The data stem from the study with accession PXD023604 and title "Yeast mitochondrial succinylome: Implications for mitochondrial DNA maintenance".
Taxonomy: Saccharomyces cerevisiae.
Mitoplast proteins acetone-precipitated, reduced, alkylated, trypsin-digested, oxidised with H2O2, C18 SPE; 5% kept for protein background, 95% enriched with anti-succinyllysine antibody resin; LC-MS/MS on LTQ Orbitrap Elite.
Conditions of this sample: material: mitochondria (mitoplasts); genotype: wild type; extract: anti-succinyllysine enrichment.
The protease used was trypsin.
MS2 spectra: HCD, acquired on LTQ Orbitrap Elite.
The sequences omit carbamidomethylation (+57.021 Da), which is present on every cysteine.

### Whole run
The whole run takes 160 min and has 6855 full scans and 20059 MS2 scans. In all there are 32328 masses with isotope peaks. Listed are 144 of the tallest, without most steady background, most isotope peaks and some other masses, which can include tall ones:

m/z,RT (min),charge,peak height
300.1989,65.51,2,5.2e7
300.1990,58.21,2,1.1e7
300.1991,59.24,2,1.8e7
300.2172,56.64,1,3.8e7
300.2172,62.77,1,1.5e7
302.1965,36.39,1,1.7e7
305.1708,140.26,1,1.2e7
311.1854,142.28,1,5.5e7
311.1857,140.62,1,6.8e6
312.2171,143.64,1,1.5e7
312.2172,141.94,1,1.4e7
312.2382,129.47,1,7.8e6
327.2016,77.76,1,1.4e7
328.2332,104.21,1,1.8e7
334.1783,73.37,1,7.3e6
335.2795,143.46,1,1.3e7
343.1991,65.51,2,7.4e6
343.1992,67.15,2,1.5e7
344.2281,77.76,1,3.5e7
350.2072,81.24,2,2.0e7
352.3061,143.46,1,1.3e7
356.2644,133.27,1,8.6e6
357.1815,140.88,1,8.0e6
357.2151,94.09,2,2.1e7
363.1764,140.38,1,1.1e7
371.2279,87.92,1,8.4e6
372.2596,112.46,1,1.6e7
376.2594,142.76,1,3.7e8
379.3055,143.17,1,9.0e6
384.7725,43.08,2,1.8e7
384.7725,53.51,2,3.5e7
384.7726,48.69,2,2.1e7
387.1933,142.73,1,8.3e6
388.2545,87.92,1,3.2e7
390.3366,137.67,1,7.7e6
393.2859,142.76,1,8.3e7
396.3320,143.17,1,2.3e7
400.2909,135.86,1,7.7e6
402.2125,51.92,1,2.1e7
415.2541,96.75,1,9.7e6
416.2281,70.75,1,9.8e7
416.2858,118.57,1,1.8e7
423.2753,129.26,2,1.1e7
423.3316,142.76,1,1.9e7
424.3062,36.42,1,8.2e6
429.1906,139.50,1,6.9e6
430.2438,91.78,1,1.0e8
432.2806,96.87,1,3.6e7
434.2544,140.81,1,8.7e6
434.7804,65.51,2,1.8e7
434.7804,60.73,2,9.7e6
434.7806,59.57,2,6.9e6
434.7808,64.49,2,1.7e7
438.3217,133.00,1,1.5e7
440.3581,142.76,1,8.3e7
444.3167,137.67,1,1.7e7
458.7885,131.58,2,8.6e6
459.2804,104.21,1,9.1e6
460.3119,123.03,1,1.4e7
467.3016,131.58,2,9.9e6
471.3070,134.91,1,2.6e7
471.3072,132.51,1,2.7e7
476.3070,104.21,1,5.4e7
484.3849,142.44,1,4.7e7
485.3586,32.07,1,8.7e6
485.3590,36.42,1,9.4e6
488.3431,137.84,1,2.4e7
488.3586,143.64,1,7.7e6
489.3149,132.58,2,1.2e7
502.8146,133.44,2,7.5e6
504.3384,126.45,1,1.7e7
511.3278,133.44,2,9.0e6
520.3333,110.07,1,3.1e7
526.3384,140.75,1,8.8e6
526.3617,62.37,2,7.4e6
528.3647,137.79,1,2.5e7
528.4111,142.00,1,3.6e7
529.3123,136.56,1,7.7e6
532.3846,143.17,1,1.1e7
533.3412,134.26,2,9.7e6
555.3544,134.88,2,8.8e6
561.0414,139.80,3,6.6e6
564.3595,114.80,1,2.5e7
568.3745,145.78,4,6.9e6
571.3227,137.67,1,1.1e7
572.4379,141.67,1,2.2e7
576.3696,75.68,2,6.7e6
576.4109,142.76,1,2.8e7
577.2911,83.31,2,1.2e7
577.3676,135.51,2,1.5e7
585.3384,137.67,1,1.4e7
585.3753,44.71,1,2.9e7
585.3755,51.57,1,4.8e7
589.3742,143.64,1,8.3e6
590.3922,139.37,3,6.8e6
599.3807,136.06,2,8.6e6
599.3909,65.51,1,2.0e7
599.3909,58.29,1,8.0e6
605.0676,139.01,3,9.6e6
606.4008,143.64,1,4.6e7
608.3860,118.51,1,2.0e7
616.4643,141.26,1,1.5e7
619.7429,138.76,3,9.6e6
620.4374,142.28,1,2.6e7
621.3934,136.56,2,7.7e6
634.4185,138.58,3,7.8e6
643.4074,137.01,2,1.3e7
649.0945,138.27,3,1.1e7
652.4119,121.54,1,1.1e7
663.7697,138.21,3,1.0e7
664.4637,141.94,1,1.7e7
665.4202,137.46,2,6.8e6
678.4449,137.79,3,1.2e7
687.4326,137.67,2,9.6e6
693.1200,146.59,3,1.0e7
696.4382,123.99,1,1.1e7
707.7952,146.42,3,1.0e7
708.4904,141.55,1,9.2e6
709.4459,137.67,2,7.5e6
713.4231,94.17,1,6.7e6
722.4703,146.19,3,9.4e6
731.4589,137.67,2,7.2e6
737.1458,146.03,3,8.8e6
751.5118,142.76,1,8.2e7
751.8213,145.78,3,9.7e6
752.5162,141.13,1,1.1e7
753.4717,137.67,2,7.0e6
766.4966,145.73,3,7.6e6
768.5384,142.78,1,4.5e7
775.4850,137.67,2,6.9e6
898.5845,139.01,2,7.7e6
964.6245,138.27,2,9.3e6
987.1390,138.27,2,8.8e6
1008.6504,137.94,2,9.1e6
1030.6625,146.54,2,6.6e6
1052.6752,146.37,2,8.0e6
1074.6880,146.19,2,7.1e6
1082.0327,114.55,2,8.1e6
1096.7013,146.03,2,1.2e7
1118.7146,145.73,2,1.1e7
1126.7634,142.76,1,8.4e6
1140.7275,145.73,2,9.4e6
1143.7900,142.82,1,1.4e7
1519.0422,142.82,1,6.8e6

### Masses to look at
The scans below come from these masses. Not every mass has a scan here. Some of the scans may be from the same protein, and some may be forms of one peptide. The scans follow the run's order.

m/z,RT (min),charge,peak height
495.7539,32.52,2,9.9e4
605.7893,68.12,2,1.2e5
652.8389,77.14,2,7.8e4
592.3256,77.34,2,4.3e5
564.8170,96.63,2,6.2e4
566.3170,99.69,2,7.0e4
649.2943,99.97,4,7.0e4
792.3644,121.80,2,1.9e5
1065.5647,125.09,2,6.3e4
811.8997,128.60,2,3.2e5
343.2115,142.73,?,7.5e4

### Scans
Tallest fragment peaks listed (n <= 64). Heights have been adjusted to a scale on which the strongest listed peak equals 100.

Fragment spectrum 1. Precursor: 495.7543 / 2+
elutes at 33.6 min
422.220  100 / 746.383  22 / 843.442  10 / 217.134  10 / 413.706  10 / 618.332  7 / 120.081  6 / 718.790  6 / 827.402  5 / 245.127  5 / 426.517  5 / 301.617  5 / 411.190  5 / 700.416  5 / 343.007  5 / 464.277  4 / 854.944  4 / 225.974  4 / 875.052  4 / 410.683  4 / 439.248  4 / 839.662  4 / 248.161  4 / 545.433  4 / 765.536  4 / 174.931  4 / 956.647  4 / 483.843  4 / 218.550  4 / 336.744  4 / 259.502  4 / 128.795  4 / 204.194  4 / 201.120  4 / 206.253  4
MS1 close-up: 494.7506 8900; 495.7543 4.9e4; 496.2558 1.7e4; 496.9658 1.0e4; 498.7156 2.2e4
ID: FPQQNQTK
Confidence: highly likely
Competing matches: none
Protein: Cytochrome c oxidase subunit 12, mitochondrial (COX12, Q01519)
Peak assignments: imm. F = 120.081; a2 = 217.134; b2 = 245.127; y2 = 248.161; y7-NH3²⁺ = 413.706; y7²⁺ = 422.220; y5 = 618.332; y6 = 746.383; y7 = 843.442

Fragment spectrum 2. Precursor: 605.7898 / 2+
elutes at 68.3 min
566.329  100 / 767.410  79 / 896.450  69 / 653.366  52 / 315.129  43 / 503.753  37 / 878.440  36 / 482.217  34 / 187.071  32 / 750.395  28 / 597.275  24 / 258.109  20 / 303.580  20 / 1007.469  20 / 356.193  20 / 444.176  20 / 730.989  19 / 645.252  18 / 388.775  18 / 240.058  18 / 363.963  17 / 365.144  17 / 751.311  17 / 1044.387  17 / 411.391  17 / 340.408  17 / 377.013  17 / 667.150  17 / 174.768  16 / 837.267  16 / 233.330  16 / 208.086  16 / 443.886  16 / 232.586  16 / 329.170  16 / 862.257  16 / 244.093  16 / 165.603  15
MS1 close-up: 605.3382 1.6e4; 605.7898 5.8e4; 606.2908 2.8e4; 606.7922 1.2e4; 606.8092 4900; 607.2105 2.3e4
ID: ADQENSPLHTV
Confidence: almost certain
Competing matches: none
Protein: Cytochrome c oxidase subunit 12, mitochondrial (COX12, Q01519)
Peak assignments: b2 = 187.071; int DQ = 244.093; int QE = 258.109; b3 = 315.129; y3 = 356.193; b4 = 444.176; y9-H2O²⁺ = 503.753; y5 = 566.329; parent-NH3²⁺ = 597.275; b6 = 645.252; y6 = 653.366; y7 = 767.410; y8-H2O = 878.440; y8 = 896.450; y9-NH3 = 1007.469

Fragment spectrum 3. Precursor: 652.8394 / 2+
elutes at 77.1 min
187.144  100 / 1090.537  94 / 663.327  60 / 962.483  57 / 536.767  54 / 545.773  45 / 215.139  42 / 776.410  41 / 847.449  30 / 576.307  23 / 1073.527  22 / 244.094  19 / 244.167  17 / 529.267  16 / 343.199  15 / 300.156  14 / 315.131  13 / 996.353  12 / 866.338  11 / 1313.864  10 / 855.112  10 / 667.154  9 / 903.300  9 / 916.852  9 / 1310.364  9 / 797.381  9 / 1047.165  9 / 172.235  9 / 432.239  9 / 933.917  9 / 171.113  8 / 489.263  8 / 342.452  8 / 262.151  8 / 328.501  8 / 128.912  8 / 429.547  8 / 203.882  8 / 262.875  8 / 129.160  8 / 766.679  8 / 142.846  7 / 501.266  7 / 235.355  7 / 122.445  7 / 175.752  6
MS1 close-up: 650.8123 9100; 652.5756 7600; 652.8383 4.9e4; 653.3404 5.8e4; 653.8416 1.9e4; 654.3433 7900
ID: TIQDALSSGSTPK
Confidence: almost certain
Competing matches: none
Protein: Small ribosomal subunit protein uS17m (MRPS17, Q03246)
Peak assignments: a2 = 187.144; b2 = 215.139; int QD = 244.094; y2 = 244.167; int DAL = 300.156; int QDA = 315.131; b3 = 343.199; y4 = 432.239; y5 = 489.263; a5 = 501.266; b5 = 529.267; y11-H2O²⁺ = 536.767; y11²⁺ = 545.773; y6 = 576.307; y7 = 663.327; y8 = 776.410; y9 = 847.449; y10 = 962.483; y11-NH3 = 1073.527; y11 = 1090.537

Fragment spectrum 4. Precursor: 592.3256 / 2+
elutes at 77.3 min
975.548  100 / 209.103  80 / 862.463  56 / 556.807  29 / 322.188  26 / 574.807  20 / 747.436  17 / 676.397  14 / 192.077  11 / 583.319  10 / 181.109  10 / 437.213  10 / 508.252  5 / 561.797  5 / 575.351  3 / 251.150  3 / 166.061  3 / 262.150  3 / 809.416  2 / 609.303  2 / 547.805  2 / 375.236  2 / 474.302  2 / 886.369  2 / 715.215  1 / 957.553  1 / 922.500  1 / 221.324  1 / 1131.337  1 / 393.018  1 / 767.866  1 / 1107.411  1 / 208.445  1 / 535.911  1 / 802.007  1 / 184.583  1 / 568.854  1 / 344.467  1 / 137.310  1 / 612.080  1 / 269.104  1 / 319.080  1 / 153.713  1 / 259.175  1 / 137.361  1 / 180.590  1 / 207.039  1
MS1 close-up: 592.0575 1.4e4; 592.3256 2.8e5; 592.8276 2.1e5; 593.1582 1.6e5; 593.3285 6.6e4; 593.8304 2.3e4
ID: no reliable match

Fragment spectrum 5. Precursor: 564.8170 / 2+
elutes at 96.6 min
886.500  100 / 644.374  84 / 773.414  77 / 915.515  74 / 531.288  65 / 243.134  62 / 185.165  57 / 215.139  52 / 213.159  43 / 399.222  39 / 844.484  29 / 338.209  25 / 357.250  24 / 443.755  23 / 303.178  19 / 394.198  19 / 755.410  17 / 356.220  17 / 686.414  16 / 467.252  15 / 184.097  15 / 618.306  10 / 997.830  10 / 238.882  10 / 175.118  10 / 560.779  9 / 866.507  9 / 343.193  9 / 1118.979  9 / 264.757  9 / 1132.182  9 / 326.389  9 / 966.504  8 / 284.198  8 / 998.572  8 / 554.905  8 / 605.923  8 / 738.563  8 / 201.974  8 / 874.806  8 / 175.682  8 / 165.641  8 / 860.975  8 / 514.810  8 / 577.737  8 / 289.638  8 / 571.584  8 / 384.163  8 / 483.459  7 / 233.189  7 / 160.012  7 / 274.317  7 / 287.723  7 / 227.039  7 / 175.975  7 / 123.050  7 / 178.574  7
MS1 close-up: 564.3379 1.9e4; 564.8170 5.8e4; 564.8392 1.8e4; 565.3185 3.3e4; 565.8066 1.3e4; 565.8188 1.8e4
ID: ELLEIK(+100.02)QR
Confidence: almost certain
Competing matches: none
Protein: Small ribosomal subunit protein uS17m (MRPS17, Q03246)
Peak assignments: y1 = 175.118; a2 = 215.139; b2 = 243.134; y2 = 303.178; b3-H2O = 338.209; b3 = 356.220; y6²⁺ = 443.755; b4-H2O = 467.252; y3 = 531.288; y4 = 644.374; y5-H2O = 755.410; y5 = 773.414; y6 = 886.500
Likely also present: VLAGTTDIPLK/2 at m/z 564.34, with b2 = 213.159; b3 = 284.198; y3 = 357.250; y8 = 844.484; y9 = 915.515

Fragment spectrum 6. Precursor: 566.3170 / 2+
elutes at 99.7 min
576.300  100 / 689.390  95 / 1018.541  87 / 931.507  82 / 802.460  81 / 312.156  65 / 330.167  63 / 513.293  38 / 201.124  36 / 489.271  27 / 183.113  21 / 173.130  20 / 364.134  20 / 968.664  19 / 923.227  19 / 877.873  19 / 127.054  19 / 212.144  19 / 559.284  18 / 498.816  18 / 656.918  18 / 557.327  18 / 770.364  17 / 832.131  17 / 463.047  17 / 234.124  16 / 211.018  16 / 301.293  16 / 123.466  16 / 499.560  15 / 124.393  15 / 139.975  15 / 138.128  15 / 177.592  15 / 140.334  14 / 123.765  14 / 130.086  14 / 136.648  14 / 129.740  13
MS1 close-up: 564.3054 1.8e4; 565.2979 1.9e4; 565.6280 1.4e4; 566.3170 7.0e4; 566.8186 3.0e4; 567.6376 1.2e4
ID: LSELLSNDLK
Confidence: almost certain
Competing matches: none
Protein: Small ribosomal subunit protein uS17m (MRPS17, Q03246)
Peak assignments: y1-NH3 = 130.086; a2 = 173.130; b2-H2O = 183.113; b2 = 201.124; b3-H2O = 312.156; b3 = 330.167; y4 = 489.271; y5 = 576.300; y6 = 689.390; y7 = 802.460; y8 = 931.507; y9 = 1018.541

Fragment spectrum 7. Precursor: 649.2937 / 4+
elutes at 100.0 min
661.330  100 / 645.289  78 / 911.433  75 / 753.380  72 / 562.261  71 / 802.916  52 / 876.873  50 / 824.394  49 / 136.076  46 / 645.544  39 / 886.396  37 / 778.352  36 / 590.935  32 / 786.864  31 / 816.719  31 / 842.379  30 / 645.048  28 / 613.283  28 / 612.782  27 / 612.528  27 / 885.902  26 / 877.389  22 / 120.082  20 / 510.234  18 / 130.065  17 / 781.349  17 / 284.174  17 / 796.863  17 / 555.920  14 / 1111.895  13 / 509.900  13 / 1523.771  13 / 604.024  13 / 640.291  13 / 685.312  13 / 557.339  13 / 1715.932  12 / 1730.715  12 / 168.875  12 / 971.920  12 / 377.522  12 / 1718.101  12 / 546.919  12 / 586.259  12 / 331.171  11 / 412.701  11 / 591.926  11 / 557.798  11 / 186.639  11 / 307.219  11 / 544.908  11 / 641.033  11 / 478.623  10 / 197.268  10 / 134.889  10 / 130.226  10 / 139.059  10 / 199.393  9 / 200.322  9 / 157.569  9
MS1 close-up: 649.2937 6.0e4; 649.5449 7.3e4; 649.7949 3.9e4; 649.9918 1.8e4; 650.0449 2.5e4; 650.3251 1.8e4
ID: FPQQNQTK(+100.02)HCWQSYVDYHK
Confidence: highly likely
Competing matches: none
Protein: Cytochrome c oxidase subunit 12, mitochondrial (COX12, Q01519)
Peak assignments: imm. F = 120.082; imm. Y = 136.076; y2 = 284.174; y5²⁺ = 331.171; y6²⁺ = 412.701; y4 = 562.261; b13³⁺ = 590.935; y18⁴⁺ = 612.528; y18⁴⁺ M+1 = 612.782; y9²⁺ = 613.283; parent-NH3⁴⁺ = 645.048; b14³⁺ = 645.289; y5 = 661.330; b10²⁺ = 685.312; b11²⁺ = 778.352; y6 = 824.394; b12²⁺ = 842.379; b13-H2O²⁺ = 876.873; b13-NH3²⁺ = 877.389; b13²⁺ = 885.902; b13²⁺ M+1 = 886.396; y7 = 911.433

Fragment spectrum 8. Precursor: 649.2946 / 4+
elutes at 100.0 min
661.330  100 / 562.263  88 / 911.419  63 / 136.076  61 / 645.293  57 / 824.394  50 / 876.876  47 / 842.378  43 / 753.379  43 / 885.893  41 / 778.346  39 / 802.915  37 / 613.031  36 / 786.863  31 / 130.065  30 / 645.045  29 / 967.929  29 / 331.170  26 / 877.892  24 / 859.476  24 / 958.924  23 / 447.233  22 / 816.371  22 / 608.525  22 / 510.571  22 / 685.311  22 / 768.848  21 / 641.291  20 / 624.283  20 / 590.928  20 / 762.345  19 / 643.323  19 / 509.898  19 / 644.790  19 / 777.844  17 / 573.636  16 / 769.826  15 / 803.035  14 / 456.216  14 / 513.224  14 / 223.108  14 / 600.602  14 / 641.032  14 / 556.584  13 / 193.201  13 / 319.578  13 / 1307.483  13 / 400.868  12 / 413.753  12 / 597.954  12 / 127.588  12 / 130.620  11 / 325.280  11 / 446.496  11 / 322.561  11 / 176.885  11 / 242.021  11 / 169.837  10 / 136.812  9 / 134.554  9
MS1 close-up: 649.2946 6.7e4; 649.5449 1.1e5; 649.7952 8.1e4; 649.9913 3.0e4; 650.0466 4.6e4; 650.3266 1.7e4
The same precursor as scan 7 and at about the same time. Recurring here: scan 7's b13²⁺, b13³⁺, b14³⁺, y4, y5, y5²⁺, y6 and y7.
ID: FPQQNQTK(+100.02)HCWQSYVDYHK
Confidence: highly likely
Competing matches: none
Protein: Cytochrome c oxidase subunit 12, mitochondrial (COX12, Q01519)
Peak assignments: imm. Y = 136.076; y5²⁺ = 331.170; y3 = 447.233; y7²⁺ = 456.216; y4 = 562.263; b13³⁺ = 590.928; y5-H2O = 643.323; parent-H2O⁴⁺ = 644.790; parent-NH3⁴⁺ = 645.045; b14³⁺ = 645.293; y5 = 661.330; b10²⁺ = 685.311; b11-NH3²⁺ = 769.826; b11²⁺ = 778.346; y18³⁺ = 816.371; y6 = 824.394; b12²⁺ = 842.378; b13-H2O²⁺ = 876.876; b13²⁺ = 885.893; y7 = 911.419

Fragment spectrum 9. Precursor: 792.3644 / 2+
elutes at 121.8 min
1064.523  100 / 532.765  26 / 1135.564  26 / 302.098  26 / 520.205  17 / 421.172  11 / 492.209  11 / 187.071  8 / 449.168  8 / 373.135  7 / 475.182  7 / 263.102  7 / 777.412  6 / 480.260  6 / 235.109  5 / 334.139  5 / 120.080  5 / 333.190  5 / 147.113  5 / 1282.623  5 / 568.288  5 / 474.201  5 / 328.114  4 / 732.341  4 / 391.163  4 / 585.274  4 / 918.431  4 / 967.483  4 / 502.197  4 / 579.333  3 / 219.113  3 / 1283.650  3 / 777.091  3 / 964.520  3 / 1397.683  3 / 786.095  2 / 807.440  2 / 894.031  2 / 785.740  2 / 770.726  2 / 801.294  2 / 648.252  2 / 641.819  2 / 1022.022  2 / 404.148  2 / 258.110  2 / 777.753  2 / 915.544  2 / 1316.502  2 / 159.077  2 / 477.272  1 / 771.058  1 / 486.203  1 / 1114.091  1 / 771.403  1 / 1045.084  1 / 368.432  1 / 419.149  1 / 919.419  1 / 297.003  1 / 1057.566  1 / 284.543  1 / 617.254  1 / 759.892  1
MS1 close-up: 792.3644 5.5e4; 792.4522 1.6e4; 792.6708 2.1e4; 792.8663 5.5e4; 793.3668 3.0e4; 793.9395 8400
ID: GEDFAPCK(+100.02)VFWK
Confidence: almost certain
Competing matches: none
Protein: Cytochrome c oxidase subunit 12, mitochondrial (COX12, Q01519)
Peak assignments: imm. F = 120.080; y1 = 147.113; a2 = 159.077; b2 = 187.071; int FA = 219.113; int DF-CO = 235.109; int DF = 263.102; b3 = 302.098; y2 = 333.190; int DFA = 334.139; a4 = 421.172; b4 = 449.168; y3 = 480.260; int PCK(+100.02) = 486.203; a5 = 492.209; b5-H2O = 502.197; b5 = 520.205; y7²⁺ = 532.765; y8²⁺ = 568.288; y4 = 579.333; int PCK(+100.02)V = 585.274; b6 = 617.254; y9²⁺ = 641.819; int PCK(+100.02)VF = 732.341; y5 = 807.440; y6 = 967.483; y7 = 1064.523; y8 = 1135.564; y9 = 1282.623

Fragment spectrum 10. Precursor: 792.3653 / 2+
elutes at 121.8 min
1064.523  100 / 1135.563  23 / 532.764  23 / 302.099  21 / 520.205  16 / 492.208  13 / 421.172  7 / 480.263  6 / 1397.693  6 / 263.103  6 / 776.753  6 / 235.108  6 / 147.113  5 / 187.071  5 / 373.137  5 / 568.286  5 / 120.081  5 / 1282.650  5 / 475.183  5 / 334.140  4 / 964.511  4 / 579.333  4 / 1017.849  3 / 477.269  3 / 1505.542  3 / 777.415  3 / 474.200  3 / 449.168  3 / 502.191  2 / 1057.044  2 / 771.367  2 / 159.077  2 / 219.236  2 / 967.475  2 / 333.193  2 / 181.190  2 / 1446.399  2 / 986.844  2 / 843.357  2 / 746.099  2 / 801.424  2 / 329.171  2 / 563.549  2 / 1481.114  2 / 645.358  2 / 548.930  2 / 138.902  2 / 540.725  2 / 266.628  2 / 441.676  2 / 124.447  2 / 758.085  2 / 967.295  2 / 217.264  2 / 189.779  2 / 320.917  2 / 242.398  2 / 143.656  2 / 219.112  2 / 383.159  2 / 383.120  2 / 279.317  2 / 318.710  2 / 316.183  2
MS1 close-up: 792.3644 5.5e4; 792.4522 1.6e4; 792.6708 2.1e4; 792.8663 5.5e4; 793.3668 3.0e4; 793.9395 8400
Same precursor as scan 9 and at about the same time. Recurring here: scan 9's y3, y4, y6, y7, y7²⁺, y8, y8²⁺ and y9.
ID: GEDFAPCK(+100.02)VFWK
Confidence: almost certain
Competing matches: none
Protein: Cytochrome c oxidase subunit 12, mitochondrial (COX12, Q01519)
Peak assignments: imm. F = 120.081; y1 = 147.113; a2 = 159.077; b2 = 187.071; int FA = 219.112; int DF-CO = 235.108; int DF = 263.103; b3 = 302.099; y2 = 333.193; int DFA = 334.140; a4 = 421.172; b4 = 449.168; y3 = 480.263; a5 = 492.208; b5-H2O = 502.191; b5 = 520.205; y7²⁺ = 532.764; y8²⁺ = 568.286; y4 = 579.333; y6 = 967.475; y7 = 1064.523; y8 = 1135.563; y9 = 1282.650

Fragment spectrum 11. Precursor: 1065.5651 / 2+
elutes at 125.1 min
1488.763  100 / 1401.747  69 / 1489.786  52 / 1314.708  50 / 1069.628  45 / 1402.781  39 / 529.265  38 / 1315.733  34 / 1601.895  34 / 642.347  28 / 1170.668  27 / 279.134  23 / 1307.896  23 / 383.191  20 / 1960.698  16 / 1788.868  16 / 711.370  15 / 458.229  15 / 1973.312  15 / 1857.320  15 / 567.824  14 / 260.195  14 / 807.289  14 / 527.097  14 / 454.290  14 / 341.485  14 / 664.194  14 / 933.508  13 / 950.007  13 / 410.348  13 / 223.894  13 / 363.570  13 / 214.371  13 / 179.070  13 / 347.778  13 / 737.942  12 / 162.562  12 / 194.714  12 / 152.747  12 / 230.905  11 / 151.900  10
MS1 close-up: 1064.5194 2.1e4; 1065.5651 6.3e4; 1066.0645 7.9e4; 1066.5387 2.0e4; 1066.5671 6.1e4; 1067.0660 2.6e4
Compared with scan 3, this peptide measures about 825.45 Da heavier. Recurring here: that scan's b5. Moved by the same mass: that scan's y2 to 1069.628 (y8 here), y5 to 1314.708 (y11 here), y6 to 1401.747 (y12 here), y7 to 1488.763 (y13 here), y8 to 1601.895 (y14 here).
ID: TIQDALSSGSTPK(+100.02)ELLEIK
Confidence: highly likely
Competing matches: none
Protein: Small ribosomal subunit protein uS17m (MRPS17, Q03246)
Peak assignments: y2 = 260.195; b4 = 458.229; b5 = 529.265; b6 = 642.347; b7-H2O = 711.370; y8 = 1069.628; y9 = 1170.668; y11 = 1314.708; y12 = 1401.747; y13 = 1488.763; y14 = 1601.895

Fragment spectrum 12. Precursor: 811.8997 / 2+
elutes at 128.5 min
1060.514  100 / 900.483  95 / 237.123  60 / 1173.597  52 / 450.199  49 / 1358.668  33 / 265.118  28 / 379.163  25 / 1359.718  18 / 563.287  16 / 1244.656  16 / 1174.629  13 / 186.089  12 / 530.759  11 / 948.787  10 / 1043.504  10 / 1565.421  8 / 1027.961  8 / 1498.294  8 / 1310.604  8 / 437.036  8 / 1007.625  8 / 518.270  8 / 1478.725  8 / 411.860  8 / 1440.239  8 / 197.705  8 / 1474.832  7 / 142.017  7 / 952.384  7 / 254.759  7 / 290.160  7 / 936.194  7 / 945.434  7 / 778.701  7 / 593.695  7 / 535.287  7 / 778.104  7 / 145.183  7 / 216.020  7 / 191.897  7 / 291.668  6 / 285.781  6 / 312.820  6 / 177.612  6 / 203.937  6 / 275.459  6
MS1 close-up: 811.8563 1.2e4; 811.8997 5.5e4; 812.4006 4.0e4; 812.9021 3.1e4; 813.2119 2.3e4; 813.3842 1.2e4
ID: TYNALCPLDWIEK
Confidence: highly likely
Competing matches: none
Protein: Cytochrome c oxidase subunit 12, mitochondrial (COX12, Q01519)
Peak assignments: int NA = 186.089; a2 = 237.123; b2 = 265.118; b3 = 379.163; b4 = 450.199; y8²⁺ = 530.759; a5 = 535.287; b5 = 563.287; y7 = 900.483; y8 = 1060.514; y9 = 1173.597; y11 = 1358.668

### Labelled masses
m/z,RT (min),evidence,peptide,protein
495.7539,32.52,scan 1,FPQQNQTK,COX12
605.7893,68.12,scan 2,ADQENSPLHTV,COX12
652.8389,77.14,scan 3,TIQDALSSGSTPK,MRPS17
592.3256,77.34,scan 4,unlabelled,-
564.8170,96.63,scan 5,ELLEIK(+100.02)QR,MRPS17
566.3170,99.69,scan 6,LSELLSNDLK,MRPS17
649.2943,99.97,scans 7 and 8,FPQQNQTK(+100.02)HCWQSYVDYHK,COX12
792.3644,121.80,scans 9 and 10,GEDFAPCK(+100.02)VFWK,COX12
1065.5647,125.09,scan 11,TIQDALSSGSTPK(+100.02)ELLEIK,MRPS17
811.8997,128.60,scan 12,TYNALCPLDWIEK,COX12
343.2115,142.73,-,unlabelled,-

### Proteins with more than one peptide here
- Scans 1, 2, 7, 8, 9, 10 and 12: 5 peptides of Cytochrome c oxidase subunit 12, mitochondrial (COX12, Q01519). These scans cover residues 2-12, 18-36 and 42-66 of its 83 residues.
- Scans 3, 5, 6 and 11: 4 peptides of Small ribosomal subunit protein uS17m (MRPS17, Q03246). These scans cover residues 130-150 and 190-199 of its 237 residues.